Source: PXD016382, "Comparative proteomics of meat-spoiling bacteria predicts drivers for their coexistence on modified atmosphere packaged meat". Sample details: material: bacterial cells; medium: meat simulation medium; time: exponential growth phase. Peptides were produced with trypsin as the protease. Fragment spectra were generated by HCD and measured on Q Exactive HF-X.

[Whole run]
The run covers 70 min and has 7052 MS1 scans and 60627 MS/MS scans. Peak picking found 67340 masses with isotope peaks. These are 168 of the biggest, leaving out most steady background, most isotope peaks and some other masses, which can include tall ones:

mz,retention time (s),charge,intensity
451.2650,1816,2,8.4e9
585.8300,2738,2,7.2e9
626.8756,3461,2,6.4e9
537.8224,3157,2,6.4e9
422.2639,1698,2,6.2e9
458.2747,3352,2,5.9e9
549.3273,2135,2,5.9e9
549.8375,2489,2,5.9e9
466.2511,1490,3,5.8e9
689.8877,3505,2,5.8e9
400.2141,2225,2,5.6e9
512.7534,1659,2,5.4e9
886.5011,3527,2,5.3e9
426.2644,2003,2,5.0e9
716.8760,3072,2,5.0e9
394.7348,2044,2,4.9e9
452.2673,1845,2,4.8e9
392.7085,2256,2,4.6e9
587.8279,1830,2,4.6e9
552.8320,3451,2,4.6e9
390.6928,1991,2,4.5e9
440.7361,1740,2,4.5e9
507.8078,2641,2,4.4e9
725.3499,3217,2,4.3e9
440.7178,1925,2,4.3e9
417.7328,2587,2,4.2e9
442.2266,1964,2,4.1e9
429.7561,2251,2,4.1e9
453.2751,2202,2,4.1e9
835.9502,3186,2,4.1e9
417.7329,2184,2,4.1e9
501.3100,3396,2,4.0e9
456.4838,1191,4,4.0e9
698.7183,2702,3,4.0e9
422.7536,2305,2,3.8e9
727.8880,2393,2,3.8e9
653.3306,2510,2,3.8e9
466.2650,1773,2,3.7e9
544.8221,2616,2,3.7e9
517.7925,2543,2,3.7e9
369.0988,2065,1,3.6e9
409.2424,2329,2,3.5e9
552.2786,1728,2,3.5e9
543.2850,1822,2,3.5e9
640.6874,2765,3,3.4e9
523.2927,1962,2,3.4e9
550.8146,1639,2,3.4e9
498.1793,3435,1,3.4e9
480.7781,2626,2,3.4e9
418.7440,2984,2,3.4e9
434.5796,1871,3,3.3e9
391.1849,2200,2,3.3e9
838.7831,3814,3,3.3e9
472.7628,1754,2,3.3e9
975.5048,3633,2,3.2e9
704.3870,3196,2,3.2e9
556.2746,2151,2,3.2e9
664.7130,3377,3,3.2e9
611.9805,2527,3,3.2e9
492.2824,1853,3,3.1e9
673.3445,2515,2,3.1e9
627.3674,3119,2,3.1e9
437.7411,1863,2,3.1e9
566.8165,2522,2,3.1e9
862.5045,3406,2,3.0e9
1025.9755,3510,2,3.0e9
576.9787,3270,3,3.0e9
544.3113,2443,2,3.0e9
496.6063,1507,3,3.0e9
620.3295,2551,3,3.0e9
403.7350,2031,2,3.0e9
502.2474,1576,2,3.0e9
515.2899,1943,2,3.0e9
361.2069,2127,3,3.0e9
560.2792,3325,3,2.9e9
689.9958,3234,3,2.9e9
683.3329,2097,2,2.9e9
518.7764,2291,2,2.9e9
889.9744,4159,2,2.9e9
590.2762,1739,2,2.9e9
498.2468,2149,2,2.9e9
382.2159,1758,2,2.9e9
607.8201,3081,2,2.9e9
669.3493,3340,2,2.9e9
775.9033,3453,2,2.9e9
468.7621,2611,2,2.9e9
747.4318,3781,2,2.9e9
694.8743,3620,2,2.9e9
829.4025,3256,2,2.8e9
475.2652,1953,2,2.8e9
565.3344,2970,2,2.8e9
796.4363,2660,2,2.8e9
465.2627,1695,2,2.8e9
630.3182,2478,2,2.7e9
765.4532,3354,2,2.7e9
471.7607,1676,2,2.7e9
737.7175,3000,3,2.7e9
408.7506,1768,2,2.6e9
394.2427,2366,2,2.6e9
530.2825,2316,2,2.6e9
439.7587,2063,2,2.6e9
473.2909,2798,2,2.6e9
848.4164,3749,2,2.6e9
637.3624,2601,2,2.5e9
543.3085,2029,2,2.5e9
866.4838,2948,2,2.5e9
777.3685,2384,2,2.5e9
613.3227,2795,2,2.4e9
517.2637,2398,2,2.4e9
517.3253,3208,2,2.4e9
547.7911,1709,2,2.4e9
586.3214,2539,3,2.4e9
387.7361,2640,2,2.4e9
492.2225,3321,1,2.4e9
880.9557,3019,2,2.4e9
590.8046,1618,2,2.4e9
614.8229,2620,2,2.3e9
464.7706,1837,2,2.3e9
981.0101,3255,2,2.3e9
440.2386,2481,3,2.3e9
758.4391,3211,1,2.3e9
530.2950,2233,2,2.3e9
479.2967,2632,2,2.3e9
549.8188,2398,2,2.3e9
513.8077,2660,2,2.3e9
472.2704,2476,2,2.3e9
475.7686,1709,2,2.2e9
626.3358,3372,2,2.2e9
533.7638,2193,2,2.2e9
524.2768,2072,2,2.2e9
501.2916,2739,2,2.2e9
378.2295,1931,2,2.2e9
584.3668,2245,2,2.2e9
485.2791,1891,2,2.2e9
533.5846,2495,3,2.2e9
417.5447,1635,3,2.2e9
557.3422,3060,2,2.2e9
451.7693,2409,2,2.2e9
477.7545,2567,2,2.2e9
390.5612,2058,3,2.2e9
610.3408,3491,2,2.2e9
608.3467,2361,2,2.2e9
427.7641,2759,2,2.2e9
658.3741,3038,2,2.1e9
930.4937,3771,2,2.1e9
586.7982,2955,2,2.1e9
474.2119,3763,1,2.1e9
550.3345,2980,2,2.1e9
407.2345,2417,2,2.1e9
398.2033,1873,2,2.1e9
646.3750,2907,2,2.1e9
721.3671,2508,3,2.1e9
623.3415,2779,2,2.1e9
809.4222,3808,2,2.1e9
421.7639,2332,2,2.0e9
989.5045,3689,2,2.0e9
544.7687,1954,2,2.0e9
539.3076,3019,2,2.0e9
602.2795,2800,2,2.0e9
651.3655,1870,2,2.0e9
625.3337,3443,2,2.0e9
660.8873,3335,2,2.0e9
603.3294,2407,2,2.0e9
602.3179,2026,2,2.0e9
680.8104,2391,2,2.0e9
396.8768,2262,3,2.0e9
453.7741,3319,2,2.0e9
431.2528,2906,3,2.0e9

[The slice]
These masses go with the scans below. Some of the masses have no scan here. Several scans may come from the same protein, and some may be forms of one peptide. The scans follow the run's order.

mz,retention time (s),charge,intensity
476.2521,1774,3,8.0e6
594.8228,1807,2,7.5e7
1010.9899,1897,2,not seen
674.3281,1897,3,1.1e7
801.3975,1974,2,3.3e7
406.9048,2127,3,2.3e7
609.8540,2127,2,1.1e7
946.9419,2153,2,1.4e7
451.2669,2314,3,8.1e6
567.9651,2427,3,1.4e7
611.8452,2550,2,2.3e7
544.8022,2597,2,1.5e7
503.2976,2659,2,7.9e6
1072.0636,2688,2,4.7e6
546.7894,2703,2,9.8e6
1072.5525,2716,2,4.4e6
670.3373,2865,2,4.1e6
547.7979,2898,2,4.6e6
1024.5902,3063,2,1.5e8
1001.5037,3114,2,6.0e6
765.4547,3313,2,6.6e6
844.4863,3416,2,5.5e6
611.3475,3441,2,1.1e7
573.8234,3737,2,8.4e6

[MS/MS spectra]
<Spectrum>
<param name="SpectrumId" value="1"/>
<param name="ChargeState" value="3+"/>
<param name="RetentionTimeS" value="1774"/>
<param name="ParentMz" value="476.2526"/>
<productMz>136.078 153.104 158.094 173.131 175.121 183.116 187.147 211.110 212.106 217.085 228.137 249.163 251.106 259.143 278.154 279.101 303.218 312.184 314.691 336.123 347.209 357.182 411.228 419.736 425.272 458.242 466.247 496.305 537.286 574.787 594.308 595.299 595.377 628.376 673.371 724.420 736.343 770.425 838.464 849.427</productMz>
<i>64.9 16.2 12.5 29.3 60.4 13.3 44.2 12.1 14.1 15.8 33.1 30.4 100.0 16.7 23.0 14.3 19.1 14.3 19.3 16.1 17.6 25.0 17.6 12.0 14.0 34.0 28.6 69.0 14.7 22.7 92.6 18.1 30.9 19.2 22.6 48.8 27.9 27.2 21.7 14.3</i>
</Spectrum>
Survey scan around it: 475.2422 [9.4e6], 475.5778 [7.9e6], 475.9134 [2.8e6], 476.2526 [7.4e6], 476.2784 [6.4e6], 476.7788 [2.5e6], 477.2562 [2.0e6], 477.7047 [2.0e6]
Top candidate: VTSHDLNLEDKR, 0.60
Source protein: Glycoside hydrolase family 65 protein (KII88_07535, A0AB35G1C7), if the peptide is right
Fragment annotation:
| m/z | ion |
|---|---|
| 158.09 | y1-NH3 |
| 173.13 | a2 |
| 175.12 | y1 |
| 183.12 | b2-H2O |
| 303.22 | y2 |

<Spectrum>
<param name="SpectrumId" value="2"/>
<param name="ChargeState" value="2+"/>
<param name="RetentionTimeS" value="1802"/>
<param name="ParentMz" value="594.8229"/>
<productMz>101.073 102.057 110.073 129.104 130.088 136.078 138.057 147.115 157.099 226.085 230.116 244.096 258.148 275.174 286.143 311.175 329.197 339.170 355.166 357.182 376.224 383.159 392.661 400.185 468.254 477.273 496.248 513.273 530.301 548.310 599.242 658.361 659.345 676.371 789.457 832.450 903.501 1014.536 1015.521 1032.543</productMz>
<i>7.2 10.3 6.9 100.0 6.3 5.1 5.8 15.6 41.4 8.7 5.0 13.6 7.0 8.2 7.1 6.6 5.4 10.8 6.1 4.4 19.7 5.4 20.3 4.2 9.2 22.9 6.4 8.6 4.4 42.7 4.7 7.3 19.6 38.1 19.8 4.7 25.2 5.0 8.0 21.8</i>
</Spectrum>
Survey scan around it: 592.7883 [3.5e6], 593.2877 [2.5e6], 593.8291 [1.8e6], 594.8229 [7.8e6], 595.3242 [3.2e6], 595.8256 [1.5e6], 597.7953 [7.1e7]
Top candidate: GVENLQATTQK, 0.99
Source protein: Trypsin-like peptidase domain-containing protein (KII88_08475, A0AB35G195)
Fragment annotation:
| m/z | ion |
|---|---|
| 101.07 | imm Q |
| 102.06 | imm E |
| 129.10 | a2 |
| 130.09 | y1-NH3 |
| 147.12 | y1 |
| 157.10 | b2 |
| 226.09 | int(EN-H2O) |
| 230.12 | int(TQ) |
| 244.10 | int(EN) |
| 258.15 | a3 |
| 275.17 | y2 |
| 286.14 | b3 |
| 339.17 | int(ENL-H2O) |
| 357.18 | int(ENL) |
| 376.22 | y3 |
| 383.16 | b4-NH3 |
| 400.19 | b4 |
| 477.27 | y4 |
| 496.25 | b5-NH3 |
| 513.27 | b5 |
| 530.30 | y5-H2O |
| 548.31 | y5 |
| 658.36 | y6-H2O |
| 659.35 | y6-NH3 |
| 676.37 | y6 |
| 789.46 | y7 |
| 903.50 | y8 |
| 1014.54 | y9-H2O |
| 1015.52 | y9-NH3 |
| 1032.54 | y9 |

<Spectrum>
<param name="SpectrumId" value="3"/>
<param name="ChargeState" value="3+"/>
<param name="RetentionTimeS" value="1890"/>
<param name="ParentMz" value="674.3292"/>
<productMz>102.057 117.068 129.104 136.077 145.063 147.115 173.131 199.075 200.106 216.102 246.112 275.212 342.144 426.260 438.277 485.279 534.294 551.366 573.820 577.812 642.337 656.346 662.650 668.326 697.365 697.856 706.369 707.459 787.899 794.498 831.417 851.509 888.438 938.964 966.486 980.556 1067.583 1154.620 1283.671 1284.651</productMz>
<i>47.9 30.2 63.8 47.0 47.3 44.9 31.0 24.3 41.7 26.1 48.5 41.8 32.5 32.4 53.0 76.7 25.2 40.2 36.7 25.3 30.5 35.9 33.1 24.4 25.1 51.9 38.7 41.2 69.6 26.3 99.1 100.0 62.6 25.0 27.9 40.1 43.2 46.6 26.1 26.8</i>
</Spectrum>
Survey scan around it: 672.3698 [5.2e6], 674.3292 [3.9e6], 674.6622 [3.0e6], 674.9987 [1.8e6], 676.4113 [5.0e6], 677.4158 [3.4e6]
Top candidate: SGTNSYQESSEGSGVIYKK, 0.99
Source protein: Trypsin-like peptidase domain-containing protein (KII88_08475, A0AB35G195)
Fragment annotation:
| m/z | ion |
|---|---|
| 102.06 | imm E |
| 117.07 | a2 |
| 129.10 | y1-H2O |
| 136.08 | imm Y |
| 145.06 | b2 |
| 147.12 | y1 |
| 216.10 | int(TN) |
| 246.11 | b3 |
| 275.21 | y2 |
| 342.14 | b4-H2O |
| 426.26 | y8++ |
| 438.28 | y3 |
| 534.29 | y10++ |
| 551.37 | y4 |
| 577.81 | y11++ |
| 642.34 | y12++ |
| 668.33 | p-H2O+++ |
| 697.37 | y13-H2O++ |
| 697.86 | y13-NH3++ |
| 706.37 | y13++ |
| 707.46 | y6 |
| 787.90 | y14++ |
| 831.42 | y15++ |
| 851.51 | y8 |
| 888.44 | y16++ |
| 938.96 | y17++ |
| 980.56 | y9 |
| 1067.58 | y10 |
| 1154.62 | y11 |
| 1283.67 | y12 |

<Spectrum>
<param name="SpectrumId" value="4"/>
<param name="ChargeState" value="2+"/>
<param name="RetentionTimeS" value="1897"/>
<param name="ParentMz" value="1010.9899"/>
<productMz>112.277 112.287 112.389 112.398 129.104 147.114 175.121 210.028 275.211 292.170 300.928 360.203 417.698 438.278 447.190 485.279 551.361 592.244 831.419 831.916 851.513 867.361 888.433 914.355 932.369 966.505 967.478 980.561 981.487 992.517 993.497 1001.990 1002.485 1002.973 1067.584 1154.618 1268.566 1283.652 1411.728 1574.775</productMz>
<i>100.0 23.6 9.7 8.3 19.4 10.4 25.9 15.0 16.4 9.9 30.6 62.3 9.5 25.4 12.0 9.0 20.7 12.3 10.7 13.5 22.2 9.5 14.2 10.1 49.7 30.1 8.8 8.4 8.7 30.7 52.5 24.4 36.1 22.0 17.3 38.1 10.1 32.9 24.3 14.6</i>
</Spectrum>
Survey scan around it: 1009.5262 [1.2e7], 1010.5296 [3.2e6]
Same neutral mass as scan 3, at another charge and at about the same time. Recurring here: that scan's y4, y8, y9, y10, y11, y12, y15++ and y16++.
Top candidate: SGTNSYQESSEGSGVIYKK, 0.99
Source protein: Trypsin-like peptidase domain-containing protein (KII88_08475, A0AB35G195)
Fragment annotation:
| m/z | ion |
|---|---|
| 129.10 | y1-H2O |
| 147.11 | y1 |
| 275.21 | y2 |
| 438.28 | y3 |
| 447.19 | b5 |
| 551.36 | y4 |
| 592.24 | b6-H2O |
| 831.42 | y15++ |
| 831.92 | y15++ 13C |
| 851.51 | y8 |
| 867.36 | b8 |
| 888.43 | y16++ |
| 967.48 | y18++ |
| 980.56 | y9 |
| 1001.99 | p-H2O++ |
| 1002.49 | p-NH3++ |
| 1067.58 | y10 |
| 1154.62 | y11 |
| 1283.65 | y12 |
| 1411.73 | y13 |
| 1574.78 | y14 |

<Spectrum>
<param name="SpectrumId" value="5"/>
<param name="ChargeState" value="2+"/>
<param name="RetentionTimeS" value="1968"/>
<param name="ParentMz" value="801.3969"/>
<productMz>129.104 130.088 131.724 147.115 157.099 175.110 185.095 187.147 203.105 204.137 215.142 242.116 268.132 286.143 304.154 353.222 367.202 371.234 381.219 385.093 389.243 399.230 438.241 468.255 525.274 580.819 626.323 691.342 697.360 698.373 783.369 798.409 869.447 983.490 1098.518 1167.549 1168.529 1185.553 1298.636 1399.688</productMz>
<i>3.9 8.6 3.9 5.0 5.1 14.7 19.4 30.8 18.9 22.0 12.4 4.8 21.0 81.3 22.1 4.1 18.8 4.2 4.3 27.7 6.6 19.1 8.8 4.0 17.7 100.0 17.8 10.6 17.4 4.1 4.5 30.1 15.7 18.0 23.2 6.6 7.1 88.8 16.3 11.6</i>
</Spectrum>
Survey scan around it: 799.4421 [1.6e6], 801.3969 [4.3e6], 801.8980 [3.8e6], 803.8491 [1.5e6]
Top candidate: TTTISDNATATSAYGK, 0.99
Source protein: Trypsin-like peptidase domain-containing protein (KII88_08475, A0AB35G195)
Fragment annotation:
| m/z | ion |
|---|---|
| 129.10 | y1-H2O |
| 130.09 | y1-NH3 |
| 147.12 | y1 |
| 175.11 | a2 |
| 185.10 | b2-H2O |
| 187.15 | int(TI-CO) |
| 203.11 | b2 |
| 204.14 | y2 |
| 215.14 | int(TI) |
| 286.14 | b3-H2O |
| 304.15 | b3 |
| 367.20 | y3 |
| 399.23 | b4-H2O |
| 438.24 | y4 |
| 525.27 | y5 |
| 626.32 | y6 |
| 691.34 | y14-H2O++ |
| 697.36 | y7 |
| 798.41 | y8 |
| 869.45 | y9 |
| 983.49 | y10 |
| 1098.52 | y11 |
| 1167.55 | y12-H2O |
| 1168.53 | y12-NH3 |
| 1185.55 | y12 |
| 1298.64 | y13 |
| 1399.69 | y14 |

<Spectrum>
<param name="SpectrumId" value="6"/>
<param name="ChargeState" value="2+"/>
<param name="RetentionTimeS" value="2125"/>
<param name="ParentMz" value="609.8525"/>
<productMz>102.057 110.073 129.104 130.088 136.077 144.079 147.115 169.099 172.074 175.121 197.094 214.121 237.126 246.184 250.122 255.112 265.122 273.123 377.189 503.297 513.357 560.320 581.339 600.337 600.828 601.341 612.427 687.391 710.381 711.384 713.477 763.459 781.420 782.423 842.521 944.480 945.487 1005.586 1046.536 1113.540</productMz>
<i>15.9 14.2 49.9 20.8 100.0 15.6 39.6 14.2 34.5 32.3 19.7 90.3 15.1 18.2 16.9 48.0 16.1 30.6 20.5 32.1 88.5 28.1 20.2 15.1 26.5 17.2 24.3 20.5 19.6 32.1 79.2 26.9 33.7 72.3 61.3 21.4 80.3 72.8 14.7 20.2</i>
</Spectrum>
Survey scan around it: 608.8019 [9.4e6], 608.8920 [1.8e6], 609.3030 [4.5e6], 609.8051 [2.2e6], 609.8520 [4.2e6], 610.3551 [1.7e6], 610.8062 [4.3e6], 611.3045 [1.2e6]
Top candidate: VNYETVPLKR, 0.99
Source protein: Pyridoxal phosphate-dependent aminotransferase (KII88_03940, A0AB35FYQ3)
Fragment annotation:
| m/z | ion |
|---|---|
| 102.06 | imm E |
| 136.08 | imm Y |
| 175.12 | y1 |
| 197.09 | b2-NH3 |
| 214.12 | b2 |
| 377.19 | b3 |
| 503.30 | y8++ |
| 513.36 | y4 |
| 560.32 | y9++ |
| 601.34 | p-NH3++ |
| 612.43 | y5 |
| 713.48 | y6 |
| 842.52 | y7 |
| 1005.59 | y8 |
Probable second peptide in the scan: NGTYAEYTAVK, charge 2, m/z 608.80; its peaks: y1 147.12, b2 172.07, y2 246.18, b3 273.12, y5 581.34, y6 710.38, y7 781.42, y8 944.48

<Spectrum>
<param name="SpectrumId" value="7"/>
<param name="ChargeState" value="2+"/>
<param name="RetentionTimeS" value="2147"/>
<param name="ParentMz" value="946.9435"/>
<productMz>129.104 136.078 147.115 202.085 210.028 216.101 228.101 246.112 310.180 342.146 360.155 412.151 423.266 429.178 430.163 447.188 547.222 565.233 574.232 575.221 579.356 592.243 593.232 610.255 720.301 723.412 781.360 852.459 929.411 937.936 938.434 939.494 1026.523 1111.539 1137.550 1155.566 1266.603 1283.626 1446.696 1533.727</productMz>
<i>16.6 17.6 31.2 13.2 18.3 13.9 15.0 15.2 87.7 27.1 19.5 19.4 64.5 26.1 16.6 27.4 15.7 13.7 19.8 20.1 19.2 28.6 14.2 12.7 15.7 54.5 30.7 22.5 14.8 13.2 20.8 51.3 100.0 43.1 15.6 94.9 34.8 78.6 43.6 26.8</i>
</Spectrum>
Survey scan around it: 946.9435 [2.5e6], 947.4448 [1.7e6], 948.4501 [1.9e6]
Compared with scan 4, the neutral mass is about 128.09 Da lighter. Shared peaks include scan 4's b5 and y1. Moved by the same mass: that scan's y3 to 310.18 (y2 here), y4 to 423.27 (y3 here), y8 to 723.41 (y7 here), y9 to 852.46 (y8 here), y10 to 939.49 (y9 here).
Top candidate: SGTNSYQESSEGSGVIYK, 0.99
Source protein: Trypsin-like peptidase domain-containing protein (KII88_08475, A0AB35G195)
Fragment annotation:
| m/z | ion |
|---|---|
| 129.10 | y1-H2O |
| 136.08 | imm Y |
| 147.12 | y1 |
| 202.09 | int(NS) |
| 216.10 | int(TN) |
| 228.10 | b3-H2O |
| 246.11 | b3 |
| 310.18 | y2 |
| 342.15 | b4-H2O |
| 360.16 | b4 |
| 423.27 | y3 |
| 429.18 | b5-H2O |
| 430.16 | b5-NH3 |
| 447.19 | b5 |
| 579.36 | y5 |
| 592.24 | b6-H2O |
| 593.23 | b6-NH3 |
| 610.26 | b6 |
| 720.30 | b7-H2O |
| 723.41 | y7 |
| 852.46 | y8 |
| 937.94 | p-H2O++ |
| 938.43 | p-NH3++ |
| 939.49 | y9 |
| 1026.52 | y10 |
| 1137.55 | y11-H2O |
| 1155.57 | y11 |
| 1266.60 | y12-NH3 |
| 1283.63 | y12 |
| 1446.70 | y13 |
| 1533.73 | y14 |

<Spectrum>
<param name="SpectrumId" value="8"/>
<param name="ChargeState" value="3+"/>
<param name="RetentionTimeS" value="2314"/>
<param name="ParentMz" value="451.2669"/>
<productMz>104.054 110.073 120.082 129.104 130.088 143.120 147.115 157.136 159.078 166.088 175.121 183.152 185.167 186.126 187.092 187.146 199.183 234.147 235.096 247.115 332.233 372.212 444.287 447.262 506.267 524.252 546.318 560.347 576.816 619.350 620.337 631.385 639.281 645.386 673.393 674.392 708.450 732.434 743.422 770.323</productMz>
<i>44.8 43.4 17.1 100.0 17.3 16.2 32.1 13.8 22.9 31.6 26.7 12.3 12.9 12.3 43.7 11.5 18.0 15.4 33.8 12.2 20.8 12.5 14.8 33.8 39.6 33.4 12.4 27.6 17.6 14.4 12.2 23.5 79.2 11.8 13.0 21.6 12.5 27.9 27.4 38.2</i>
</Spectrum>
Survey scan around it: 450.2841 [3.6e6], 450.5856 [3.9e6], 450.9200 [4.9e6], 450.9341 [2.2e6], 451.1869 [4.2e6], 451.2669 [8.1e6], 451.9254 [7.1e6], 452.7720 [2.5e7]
Top candidate: KYDVITAIDGKK isolated at M+1, 0.99
Source protein: Trypsin-like peptidase domain-containing protein (KII88_08475, A0AB35G195)
Fragment annotation:
| m/z | ion |
|---|---|
| 129.10 | y1-H2O |
| 130.09 | y1-NH3 |
| 147.12 | y1 |
| 332.23 | y3 |
| 447.26 | y4 |
| 506.27 | b4 |
| 560.35 | y5 |
| 619.35 | b5 |
| 631.39 | y6 |
| 732.43 | y7 |

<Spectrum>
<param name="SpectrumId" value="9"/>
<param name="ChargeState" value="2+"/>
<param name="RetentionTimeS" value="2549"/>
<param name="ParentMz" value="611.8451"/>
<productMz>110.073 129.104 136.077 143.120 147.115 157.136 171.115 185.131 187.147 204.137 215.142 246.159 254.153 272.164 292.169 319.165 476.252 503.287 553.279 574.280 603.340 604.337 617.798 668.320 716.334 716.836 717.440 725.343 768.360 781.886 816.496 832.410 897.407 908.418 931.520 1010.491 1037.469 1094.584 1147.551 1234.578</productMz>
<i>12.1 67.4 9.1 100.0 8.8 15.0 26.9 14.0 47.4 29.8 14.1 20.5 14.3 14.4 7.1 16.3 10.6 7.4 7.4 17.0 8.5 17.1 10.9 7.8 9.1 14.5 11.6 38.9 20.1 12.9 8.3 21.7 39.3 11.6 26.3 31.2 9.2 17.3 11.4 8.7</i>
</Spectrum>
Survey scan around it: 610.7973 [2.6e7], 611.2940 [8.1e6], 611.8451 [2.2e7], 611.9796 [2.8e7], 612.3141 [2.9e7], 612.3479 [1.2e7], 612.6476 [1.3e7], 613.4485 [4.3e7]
Top candidate: KYDVITAIDGK, 0.99
Source protein: Trypsin-like peptidase domain-containing protein (KII88_08475, A0AB35G195)
Fragment annotation:
| m/z | ion |
|---|---|
| 129.10 | y1-H2O |
| 136.08 | imm Y |
| 147.12 | y1 |
| 204.14 | y2 |
| 292.17 | b2 |
| 319.17 | y3 |
| 503.29 | y5 |
| 604.34 | y6 |
| 816.50 | y8 |
| 931.52 | y9 |
| 1094.58 | y10 |
Probable second peptide in the scan: GITINTSHIEYETEAR, charge 3, m/z 611.98; its peaks: b2 171.12, y2 246.16, b3 272.16, y4 476.25, y6 768.36, y7 897.41, y8 1010.49, y9 1147.55, y10 1234.58

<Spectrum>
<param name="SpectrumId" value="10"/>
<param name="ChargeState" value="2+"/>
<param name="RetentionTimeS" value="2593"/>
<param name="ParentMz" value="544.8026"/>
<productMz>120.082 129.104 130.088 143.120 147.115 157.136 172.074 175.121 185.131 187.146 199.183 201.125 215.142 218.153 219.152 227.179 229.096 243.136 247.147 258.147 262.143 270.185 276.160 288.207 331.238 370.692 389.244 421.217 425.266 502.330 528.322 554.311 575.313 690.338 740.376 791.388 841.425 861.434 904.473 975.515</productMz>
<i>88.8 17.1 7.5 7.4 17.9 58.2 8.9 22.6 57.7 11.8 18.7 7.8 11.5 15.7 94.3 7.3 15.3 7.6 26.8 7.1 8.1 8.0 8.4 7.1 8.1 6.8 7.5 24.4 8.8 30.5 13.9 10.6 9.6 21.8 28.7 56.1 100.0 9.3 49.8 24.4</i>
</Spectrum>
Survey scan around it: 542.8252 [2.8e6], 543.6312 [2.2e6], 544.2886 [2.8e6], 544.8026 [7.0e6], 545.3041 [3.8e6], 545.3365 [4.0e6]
Top candidate: LALTDDELAK, 0.99
Source protein: Glycoside hydrolase family 65 protein (KII88_07535, A0AB35G1C7)
Fragment annotation:
| m/z | ion |
|---|---|
| 129.10 | y1-H2O |
| 130.09 | y1-NH3 |
| 147.12 | y1 |
| 157.14 | a2 |
| 185.13 | b2 |
| 201.13 | y2-NH3 |
| 218.15 | y2 |
| 331.24 | y3 |
| 575.31 | y5 |
| 690.34 | y6 |
| 791.39 | y7 |
| 904.47 | y8 |
| 975.52 | y9 |

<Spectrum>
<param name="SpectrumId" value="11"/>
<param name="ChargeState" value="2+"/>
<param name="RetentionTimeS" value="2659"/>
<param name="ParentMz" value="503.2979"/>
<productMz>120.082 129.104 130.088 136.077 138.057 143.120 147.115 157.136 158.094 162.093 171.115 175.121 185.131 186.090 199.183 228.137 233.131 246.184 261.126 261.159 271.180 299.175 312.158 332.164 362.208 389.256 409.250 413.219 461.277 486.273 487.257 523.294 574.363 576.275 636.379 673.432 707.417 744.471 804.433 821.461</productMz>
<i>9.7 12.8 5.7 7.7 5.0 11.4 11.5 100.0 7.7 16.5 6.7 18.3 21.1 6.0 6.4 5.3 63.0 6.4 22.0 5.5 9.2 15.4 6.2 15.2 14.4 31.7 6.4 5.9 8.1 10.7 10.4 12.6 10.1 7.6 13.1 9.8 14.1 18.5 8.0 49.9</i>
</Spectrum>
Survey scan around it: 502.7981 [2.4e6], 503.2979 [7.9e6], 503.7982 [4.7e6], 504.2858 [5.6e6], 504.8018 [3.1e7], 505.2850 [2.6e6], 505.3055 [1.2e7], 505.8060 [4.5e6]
Top candidate: AINALNYVK, 0.99
Source protein: Glycoside hydrolase family 65 protein (KII88_07535, A0AB35G1C7)
Fragment annotation:
| m/z | ion |
|---|---|
| 129.10 | y1-H2O |
| 130.09 | y1-NH3 |
| 136.08 | imm Y |
| 147.12 | y1 |
| 157.14 | a2 |
| 158.09 | int(NA-CO) |
| 185.13 | b2 |
| 186.09 | int(NA) |
| 228.14 | int(IN) |
| 246.18 | y2 |
| 271.18 | a3 |
| 299.18 | b3 |
| 409.25 | y3 |
| 413.22 | int(NALN) |
| 523.29 | y4 |
| 636.38 | y5 |
| 707.42 | y6 |
| 804.43 | y7-NH3 |
| 821.46 | y7 |

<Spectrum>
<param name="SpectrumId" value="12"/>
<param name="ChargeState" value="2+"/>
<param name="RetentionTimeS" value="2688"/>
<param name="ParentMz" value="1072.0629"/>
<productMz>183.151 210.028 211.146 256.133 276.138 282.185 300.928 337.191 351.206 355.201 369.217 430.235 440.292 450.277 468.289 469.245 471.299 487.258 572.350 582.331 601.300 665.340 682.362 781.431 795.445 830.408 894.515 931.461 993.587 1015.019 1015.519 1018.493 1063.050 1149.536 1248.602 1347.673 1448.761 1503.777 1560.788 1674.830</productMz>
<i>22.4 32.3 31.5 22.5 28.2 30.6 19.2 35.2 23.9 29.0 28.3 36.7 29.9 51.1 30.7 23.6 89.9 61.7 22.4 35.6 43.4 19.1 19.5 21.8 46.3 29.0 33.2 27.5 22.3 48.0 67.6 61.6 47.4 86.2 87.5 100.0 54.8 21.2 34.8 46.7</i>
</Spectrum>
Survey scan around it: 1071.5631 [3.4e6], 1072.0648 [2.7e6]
Top candidate: IPASVNGGVVVMSTTQNGPADK isolated at M+1, 0.99
Source protein: Trypsin-like peptidase domain-containing protein (KII88_08475, A0AB35G195)
Fragment annotation:
| m/z | ion |
|---|---|
| 183.15 | a2 |
| 211.15 | b2 |
| 256.13 | int(PAS) |
| 282.19 | b3 |
| 351.21 | b4-H2O |
| 355.20 | int(PASV) |
| 369.22 | b4 |
| 430.24 | y4 |
| 440.29 | a5 |
| 450.28 | b5-H2O |
| 468.29 | b5 |
| 469.25 | y5-H2O |
| 487.26 | y5 |
| 582.33 | b6 |
| 601.30 | y6 |
| 665.34 | y13-H2O++ |
| 795.45 | b9 |
| 830.41 | y8 |
| 894.52 | b10 |
| 931.46 | y9 |
| 993.59 | b11 |
| 1015.02 | y21++ |
| 1015.52 | y21++ 13C |
| 1018.49 | y10 |
| 1063.05 | p-NH3++ |
| 1149.54 | y11 |
| 1248.60 | y12 |
| 1347.67 | y13 |
| 1503.78 | y15 |
| 1560.79 | y16 |
| 1674.83 | y17 |

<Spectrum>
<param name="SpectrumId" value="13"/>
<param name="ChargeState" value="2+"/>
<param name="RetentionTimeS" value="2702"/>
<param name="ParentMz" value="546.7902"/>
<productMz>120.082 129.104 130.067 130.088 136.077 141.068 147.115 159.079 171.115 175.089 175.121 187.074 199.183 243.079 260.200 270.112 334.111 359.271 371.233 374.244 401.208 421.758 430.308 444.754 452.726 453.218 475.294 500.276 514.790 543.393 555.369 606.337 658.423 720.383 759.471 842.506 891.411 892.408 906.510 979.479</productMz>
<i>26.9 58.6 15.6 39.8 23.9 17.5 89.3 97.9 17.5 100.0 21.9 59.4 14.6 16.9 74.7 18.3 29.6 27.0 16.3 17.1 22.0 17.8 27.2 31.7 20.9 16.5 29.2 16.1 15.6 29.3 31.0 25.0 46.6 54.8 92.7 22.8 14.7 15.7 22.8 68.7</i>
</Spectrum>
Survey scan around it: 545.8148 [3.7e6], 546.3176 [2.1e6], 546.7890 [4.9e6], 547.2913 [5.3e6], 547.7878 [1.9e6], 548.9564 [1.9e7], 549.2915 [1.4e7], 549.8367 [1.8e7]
Top candidate: DAM(ox)TDLAVLK, 0.99
Source protein: Trypsin-like peptidase domain-containing protein (KII88_08475, A0AB35G195)
Fragment annotation:
| m/z | ion |
|---|---|
| 129.10 | y1-H2O |
| 130.09 | y1-NH3 |
| 147.12 | y1 |
| 159.08 | a2 |
| 171.12 | int(AV) |
| 187.07 | b2 |
| 260.20 | y2 |
| 270.11 | b3-CH4SO |
| 334.11 | b3 |
| 359.27 | y3 |
| 371.23 | y7-H2O++ |
| 401.21 | int(TDLA) |
| 430.31 | y4 |
| 444.75 | y8-H2O++ |
| 514.79 | p-CH4SO++ |
| 543.39 | y5 |
| 658.42 | y6 |
| 759.47 | y7 |
| 842.51 | y8-CH4SO |
| 906.51 | y8 |

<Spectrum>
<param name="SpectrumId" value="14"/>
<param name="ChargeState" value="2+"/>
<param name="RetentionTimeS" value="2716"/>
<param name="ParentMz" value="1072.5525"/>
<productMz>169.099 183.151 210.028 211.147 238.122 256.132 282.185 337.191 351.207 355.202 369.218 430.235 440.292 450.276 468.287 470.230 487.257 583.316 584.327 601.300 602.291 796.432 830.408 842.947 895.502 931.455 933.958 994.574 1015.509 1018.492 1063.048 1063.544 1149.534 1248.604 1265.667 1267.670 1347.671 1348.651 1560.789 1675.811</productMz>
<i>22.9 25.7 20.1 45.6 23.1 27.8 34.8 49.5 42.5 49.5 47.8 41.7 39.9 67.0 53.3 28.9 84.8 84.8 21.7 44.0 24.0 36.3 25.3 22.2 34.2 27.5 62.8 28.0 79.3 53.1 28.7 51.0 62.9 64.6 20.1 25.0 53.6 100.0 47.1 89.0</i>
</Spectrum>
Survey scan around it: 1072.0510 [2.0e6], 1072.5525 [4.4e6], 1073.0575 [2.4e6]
Top candidate: IPASVN(deam)GGVVVMSTTQNGPADK isolated at M+1, 0.90
Source protein: Trypsin-like peptidase domain-containing protein (KII88_08475, A0AB35G195)
Fragment annotation:
| m/z | ion |
|---|---|
| 169.10 | int(PA) |
| 183.15 | a2 |
| 211.15 | b2 |
| 238.12 | int(PAS-H2O) |
| 256.13 | int(PAS) |
| 282.19 | b3 |
| 351.21 | b4-H2O |
| 355.20 | int(PASV) |
| 369.22 | b4 |
| 430.24 | y4 |
| 440.29 | a5 |
| 450.28 | b5-H2O |
| 468.29 | b5 |
| 470.23 | y5-NH3 |
| 487.26 | y5 |
| 583.32 | b6 |
| 601.30 | y6 |
| 796.43 | b9 |
| 830.41 | y8 |
| 895.50 | b10 |
| 931.46 | y9 |
| 994.57 | b11 |
| 1015.51 | y21++ |
| 1018.49 | y10 |
| 1063.05 | p-H2O++ |
| 1063.54 | p-NH3++ |
| 1149.53 | y11 |
| 1248.60 | y12 |
| 1347.67 | y13 |
| 1560.79 | y16 |
| 1675.81 | y17 |

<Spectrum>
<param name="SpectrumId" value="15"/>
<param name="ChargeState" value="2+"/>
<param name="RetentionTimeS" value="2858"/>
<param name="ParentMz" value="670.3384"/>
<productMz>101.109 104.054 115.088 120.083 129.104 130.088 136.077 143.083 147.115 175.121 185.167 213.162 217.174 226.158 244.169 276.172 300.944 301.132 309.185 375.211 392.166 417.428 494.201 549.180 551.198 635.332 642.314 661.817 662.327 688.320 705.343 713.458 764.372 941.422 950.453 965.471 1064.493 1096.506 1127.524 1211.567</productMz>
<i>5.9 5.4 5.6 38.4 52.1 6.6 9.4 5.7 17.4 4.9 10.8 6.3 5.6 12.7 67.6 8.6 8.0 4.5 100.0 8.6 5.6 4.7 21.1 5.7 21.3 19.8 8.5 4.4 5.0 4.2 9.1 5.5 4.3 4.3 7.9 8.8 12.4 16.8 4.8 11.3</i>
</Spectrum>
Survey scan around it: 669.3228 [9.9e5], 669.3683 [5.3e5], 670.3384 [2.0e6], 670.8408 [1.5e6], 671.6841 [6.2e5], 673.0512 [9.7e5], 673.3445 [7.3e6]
Top candidate: KFNWEPYMPK, 0.99
Source protein: Pyridoxal phosphate-dependent aminotransferase (KII88_03940, A0AB35FYQ3)
Fragment annotation:
| m/z | ion |
|---|---|
| 101.11 | a1 |
| 104.05 | imm M |
| 120.08 | imm F |
| 129.10 | y1-H2O |
| 130.09 | y1-NH3 |
| 136.08 | imm Y |
| 147.12 | y1 |
| 226.16 | y2-H2O |
| 244.17 | y2 |
| 276.17 | b2 |
| 301.13 | int(NW) |
| 375.21 | y3 |
| 392.17 | int(PYM) |
| 635.33 | y5 |
| 661.82 | p-NH3++ |
| 688.32 | b5-NH3 |
| 705.34 | b5 |
| 764.37 | y6 |
| 950.45 | y7 |
| 965.47 | b7 |
| 1064.49 | y8 |
| 1096.51 | b8 |
| 1211.57 | y9 |

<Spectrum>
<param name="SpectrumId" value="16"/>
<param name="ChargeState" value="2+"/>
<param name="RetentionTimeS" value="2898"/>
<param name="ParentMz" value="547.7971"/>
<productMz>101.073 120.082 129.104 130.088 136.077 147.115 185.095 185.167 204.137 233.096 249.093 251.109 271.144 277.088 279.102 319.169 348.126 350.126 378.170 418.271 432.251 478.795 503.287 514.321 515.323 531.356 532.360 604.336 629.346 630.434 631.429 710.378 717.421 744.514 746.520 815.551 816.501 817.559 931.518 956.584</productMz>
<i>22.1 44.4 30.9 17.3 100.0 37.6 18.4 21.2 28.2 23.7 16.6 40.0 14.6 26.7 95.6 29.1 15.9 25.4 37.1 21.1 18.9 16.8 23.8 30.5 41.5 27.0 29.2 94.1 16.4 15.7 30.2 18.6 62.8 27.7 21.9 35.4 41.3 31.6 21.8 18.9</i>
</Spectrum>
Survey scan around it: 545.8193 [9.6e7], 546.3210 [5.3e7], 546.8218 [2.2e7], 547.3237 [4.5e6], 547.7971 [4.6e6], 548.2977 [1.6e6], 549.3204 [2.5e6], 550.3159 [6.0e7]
Relative to scan 9, the neutral mass is about 128.10 Da lighter. Recurring here: scan 9's y1, y2, y5, y6 and y9.
Top candidate: YDVITAIDGK, 0.99
Source protein: Trypsin-like peptidase domain-containing protein (KII88_08475, A0AB35G195)
Fragment annotation:
| m/z | ion |
|---|---|
| 129.10 | y1-H2O |
| 130.09 | y1-NH3 |
| 136.08 | imm Y |
| 147.12 | y1 |
| 204.14 | y2 |
| 251.11 | a2 |
| 279.10 | b2 |
| 378.17 | b3 |
| 432.25 | y4 |
| 503.29 | y5 |
| 604.34 | y6 |
| 717.42 | y7 |
| 931.52 | y9 |

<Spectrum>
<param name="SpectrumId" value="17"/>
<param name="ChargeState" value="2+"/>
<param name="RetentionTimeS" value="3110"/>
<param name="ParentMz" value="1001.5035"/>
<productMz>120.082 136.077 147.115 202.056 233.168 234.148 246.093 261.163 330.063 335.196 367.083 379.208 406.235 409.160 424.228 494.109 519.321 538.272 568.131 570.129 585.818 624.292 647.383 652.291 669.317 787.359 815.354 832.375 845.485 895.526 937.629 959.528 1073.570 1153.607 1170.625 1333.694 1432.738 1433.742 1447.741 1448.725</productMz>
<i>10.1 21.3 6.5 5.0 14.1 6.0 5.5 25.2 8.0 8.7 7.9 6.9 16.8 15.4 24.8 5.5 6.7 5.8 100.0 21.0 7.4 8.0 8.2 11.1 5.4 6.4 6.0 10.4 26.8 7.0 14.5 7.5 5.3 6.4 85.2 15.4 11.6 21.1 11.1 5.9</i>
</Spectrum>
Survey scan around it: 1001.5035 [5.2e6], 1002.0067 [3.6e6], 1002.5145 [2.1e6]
Top candidate: FLYMNYPNNPTGAIATSK, 0.99
Source protein: Pyridoxal phosphate-dependent aminotransferase (KII88_03940, A0AB35FYQ3)
Fragment annotation:
| m/z | ion |
|---|---|
| 120.08 | imm F |
| 136.08 | imm Y |
| 147.12 | y1 |
| 233.17 | a2 |
| 234.15 | y2 |
| 246.09 | int(MN) |
| 261.16 | b2 |
| 335.20 | y3 |
| 406.24 | y4 |
| 409.16 | int(YMN) |
| 424.23 | b3 |
| 519.32 | y5 |
| 585.82 | y12++ |
| 647.38 | y7 |
| 652.29 | b5-NH3 |
| 669.32 | b5 |
| 815.35 | b6-NH3 |
| 832.38 | b6 |
| 845.49 | y9 |
| 959.53 | y10 |
| 1073.57 | y11 |
| 1153.61 | y12-NH3 |
| 1170.63 | y12 |
| 1333.69 | y13 |
| 1447.74 | y14 |

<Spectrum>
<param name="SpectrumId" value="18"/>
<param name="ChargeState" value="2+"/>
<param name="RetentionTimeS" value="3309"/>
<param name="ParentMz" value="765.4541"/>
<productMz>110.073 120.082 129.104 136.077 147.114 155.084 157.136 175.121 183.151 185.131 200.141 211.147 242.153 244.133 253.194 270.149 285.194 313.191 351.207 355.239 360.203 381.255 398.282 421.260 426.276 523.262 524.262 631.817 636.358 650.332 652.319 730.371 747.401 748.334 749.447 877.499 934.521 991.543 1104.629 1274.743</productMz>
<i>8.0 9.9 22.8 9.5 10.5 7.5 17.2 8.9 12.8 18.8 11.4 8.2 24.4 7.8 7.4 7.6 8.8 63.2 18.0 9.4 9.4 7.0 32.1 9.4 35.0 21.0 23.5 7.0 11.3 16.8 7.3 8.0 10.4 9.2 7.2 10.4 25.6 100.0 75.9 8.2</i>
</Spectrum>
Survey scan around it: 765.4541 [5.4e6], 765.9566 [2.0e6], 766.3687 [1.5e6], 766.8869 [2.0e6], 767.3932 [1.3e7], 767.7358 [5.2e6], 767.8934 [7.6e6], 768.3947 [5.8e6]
Top candidate: AIAGIIGGGAILYGQR, 0.99
Source protein: Trypsin-like peptidase domain-containing protein (KII88_08475, A0AB35G195)
Fragment annotation:
| m/z | ion |
|---|---|
| 136.08 | imm Y |
| 157.14 | a2 |
| 175.12 | y1 |
| 185.13 | b2 |
| 242.15 | int(IAG) |
| 285.19 | a4 |
| 313.19 | b4 |
| 355.24 | int(IAGI) |
| 360.20 | y3 |
| 398.28 | a5 |
| 426.28 | b5 |
| 636.36 | y5 |
| 749.45 | y6 |
| 877.50 | y8 |
| 934.52 | y9 |
| 991.54 | y10 |
| 1104.63 | y11 |
| 1274.74 | y13 |

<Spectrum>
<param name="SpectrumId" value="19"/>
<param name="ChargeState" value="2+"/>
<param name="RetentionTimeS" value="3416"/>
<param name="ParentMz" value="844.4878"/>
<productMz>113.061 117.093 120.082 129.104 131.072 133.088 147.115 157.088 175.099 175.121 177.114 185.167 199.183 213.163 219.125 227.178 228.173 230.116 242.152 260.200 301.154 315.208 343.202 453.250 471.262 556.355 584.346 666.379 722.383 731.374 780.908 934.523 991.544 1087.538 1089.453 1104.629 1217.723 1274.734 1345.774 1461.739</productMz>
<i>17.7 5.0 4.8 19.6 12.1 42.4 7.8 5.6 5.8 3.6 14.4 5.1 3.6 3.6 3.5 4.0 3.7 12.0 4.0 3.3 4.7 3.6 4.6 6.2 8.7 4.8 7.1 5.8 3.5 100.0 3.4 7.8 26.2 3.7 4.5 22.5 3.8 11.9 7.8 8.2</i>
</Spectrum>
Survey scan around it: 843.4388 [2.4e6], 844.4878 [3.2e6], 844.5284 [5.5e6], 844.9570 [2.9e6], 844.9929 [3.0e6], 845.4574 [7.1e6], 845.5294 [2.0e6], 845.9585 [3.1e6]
Against scan 18, this peptide measures about 158.07 Da heavier. Shared peaks include scan 18's y1, y9, y10, y11 and y13. Moved by the same mass: scan 18's b2 to 343.20 (b4 here), b4 to 471.26 (b6 here), b5 to 584.35 (b7 here).
Top candidate: TGAIAGIIGGGAILYGQR, 0.90
Source protein: Trypsin-like peptidase domain-containing protein (KII88_08475, A0AB35G195)
Fragment annotation:
| m/z | ion |
|---|---|
| 175.12 | y1 |
| 230.12 | b3 |
| 242.15 | int(GAI) |
| 315.21 | a4 |
| 343.20 | b4 |
| 453.25 | b6-H2O |
| 471.26 | b6 |
| 556.36 | a7 |
| 584.35 | b7 |
| 934.52 | y9 |
| 991.54 | y10 |
| 1104.63 | y11 |
| 1217.72 | y12 |
| 1274.73 | y13 |
| 1345.77 | y14 |

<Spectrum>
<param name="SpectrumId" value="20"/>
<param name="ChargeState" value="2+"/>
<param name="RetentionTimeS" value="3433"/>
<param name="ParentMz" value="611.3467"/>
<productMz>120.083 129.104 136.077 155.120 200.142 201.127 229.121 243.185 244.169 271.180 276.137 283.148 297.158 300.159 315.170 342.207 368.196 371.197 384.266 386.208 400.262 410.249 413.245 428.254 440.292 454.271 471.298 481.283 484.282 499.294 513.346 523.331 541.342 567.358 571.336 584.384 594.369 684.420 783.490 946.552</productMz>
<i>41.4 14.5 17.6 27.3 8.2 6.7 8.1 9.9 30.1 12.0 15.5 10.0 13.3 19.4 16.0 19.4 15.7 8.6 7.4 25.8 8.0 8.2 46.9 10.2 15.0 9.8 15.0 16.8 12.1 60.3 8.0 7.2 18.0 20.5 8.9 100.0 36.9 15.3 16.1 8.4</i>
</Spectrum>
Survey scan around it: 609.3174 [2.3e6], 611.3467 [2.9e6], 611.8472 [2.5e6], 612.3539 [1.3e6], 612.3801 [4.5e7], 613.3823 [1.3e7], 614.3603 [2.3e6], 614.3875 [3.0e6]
Top candidate: GAFYVLMPVPK, 0.99
Source protein: Pyridoxal phosphate-dependent aminotransferase (KII88_03940, A0AB35FYQ3)
Fragment annotation:
| m/z | ion |
|---|---|
| 120.08 | imm F |
| 129.10 | y1-H2O |
| 136.08 | imm Y |
| 244.17 | y2 |
| 276.14 | b3 |
| 440.29 | y4 |
| 571.34 | y5 |
| 684.42 | y6 |
| 783.49 | y7 |
| 946.55 | y8 |

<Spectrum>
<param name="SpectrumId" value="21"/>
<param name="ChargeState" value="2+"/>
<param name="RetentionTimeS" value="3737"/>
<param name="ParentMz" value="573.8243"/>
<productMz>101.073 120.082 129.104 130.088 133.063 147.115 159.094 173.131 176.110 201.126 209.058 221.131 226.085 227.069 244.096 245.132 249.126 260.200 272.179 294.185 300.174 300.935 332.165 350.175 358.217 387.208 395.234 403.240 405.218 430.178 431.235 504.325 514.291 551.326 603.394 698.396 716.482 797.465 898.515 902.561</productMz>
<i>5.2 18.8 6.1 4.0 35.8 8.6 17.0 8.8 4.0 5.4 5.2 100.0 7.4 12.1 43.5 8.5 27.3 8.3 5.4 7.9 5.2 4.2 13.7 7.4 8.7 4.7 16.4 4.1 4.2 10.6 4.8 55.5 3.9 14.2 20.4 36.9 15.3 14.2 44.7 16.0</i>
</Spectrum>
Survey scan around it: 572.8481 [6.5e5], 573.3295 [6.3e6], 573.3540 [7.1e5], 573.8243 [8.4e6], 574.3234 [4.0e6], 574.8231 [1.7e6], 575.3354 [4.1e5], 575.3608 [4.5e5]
Top candidate: TFTVFGVTFK, 0.90
Source protein: Glycoside hydrolase family 65 protein (KII88_07535, A0AB35G1C7)
Fragment annotation:
| m/z | ion |
|---|---|
| 120.08 | imm F |
| 129.10 | y1-H2O |
| 130.09 | y1-NH3 |
| 147.12 | y1 |
| 173.13 | int(TV-CO) |
| 201.13 | int(TV) |
| 221.13 | a2 |
| 249.13 | b2 |
| 294.19 | y2 |
| 332.17 | b3-H2O |
| 350.18 | b3 |
| 395.23 | y3 |
| 403.24 | int(VFGV) |
| 405.22 | int(TVFG) |
| 431.24 | b4-H2O |
| 514.29 | y9-H2O++ |
| 551.33 | y5 |
| 698.40 | y6 |
| 797.47 | y7 |
| 898.52 | y8 |
Probable second peptide in the scan: DQWIVPFLK, charge 2, m/z 573.33; its peaks: b2 244.10, y2 260.20, b3 430.18, y4 504.33, y5 603.39, y6 716.48, y7 902.56

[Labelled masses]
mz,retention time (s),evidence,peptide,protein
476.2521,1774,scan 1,VTSHDLNLEDKR (uncertain),"Glycoside hydrolase family 65 protein (A0AB35G1C7), if the peptide is right"
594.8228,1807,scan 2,GVENLQATTQK,Trypsin-like peptidase domain-containing protein (A0AB35G195)
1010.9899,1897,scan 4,SGTNSYQESSEGSGVIYKK,Trypsin-like peptidase domain-containing protein (A0AB35G195)
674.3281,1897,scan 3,SGTNSYQESSEGSGVIYKK,Trypsin-like peptidase domain-containing protein (A0AB35G195)
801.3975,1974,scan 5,TTTISDNATATSAYGK,Trypsin-like peptidase domain-containing protein (A0AB35G195)
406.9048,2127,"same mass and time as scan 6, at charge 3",VNYETVPLKR,Pyridoxal phosphate-dependent aminotransferase (A0AB35FYQ3)
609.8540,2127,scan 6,VNYETVPLKR,Pyridoxal phosphate-dependent aminotransferase (A0AB35FYQ3)
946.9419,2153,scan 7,SGTNSYQESSEGSGVIYK,Trypsin-like peptidase domain-containing protein (A0AB35G195)
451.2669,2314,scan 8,KYDVITAIDGKK isolated at M+1,Trypsin-like peptidase domain-containing protein (A0AB35G195)
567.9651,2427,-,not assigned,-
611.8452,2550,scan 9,KYDVITAIDGK,Trypsin-like peptidase domain-containing protein (A0AB35G195)
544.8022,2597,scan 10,LALTDDELAK,Glycoside hydrolase family 65 protein (A0AB35G1C7)
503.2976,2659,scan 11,AINALNYVK,Glycoside hydrolase family 65 protein (A0AB35G1C7)
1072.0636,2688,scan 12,IPASVNGGVVVMSTTQNGPADK isolated at M+1,Trypsin-like peptidase domain-containing protein (A0AB35G195)
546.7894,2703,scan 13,DAM(ox)TDLAVLK,Trypsin-like peptidase domain-containing protein (A0AB35G195)
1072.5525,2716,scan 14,IPASVN(deam)GGVVVMSTTQNGPADK isolated at M+1,Trypsin-like peptidase domain-containing protein (A0AB35G195)
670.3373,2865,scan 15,KFNWEPYMPK,Pyridoxal phosphate-dependent aminotransferase (A0AB35FYQ3)
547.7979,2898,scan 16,YDVITAIDGK,Trypsin-like peptidase domain-containing protein (A0AB35G195)
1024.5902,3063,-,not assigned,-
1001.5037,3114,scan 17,FLYMNYPNNPTGAIATSK,Pyridoxal phosphate-dependent aminotransferase (A0AB35FYQ3)
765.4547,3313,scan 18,AIAGIIGGGAILYGQR,Trypsin-like peptidase domain-containing protein (A0AB35G195)
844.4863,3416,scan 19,TGAIAGIIGGGAILYGQR,Trypsin-like peptidase domain-containing protein (A0AB35G195)
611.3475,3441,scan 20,GAFYVLMPVPK,Pyridoxal phosphate-dependent aminotransferase (A0AB35FYQ3)
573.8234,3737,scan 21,TFTVFGVTFK,Glycoside hydrolase family 65 protein (A0AB35G1C7)

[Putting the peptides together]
- Scans 2, 3, 4, 5, 7, 8, 9, 12, 13, 14, 16, 18 and 19: 11 peptides of Trypsin-like peptidase domain-containing protein (KII88_08475, A0AB35G195). These scans cover residues 12-40, 48-63, 77-95, 133-142, 299-320 and 325-336 of its 379 residues.
- Scans 6, 15, 17 and 20: 4 peptides of Pyridoxal phosphate-dependent aminotransferase (KII88_03940, A0AB35FYQ3). These scans cover residues 140-149, 170-187 and 315-335 of its 394 residues.
- Scans 10, 11 and 21: 3 peptides of Glycoside hydrolase family 65 protein (KII88_07535, A0AB35G1C7). These scans cover residues 81-89, 123-132 and 518-527 of its 752 residues. Scan 1 may belong here too.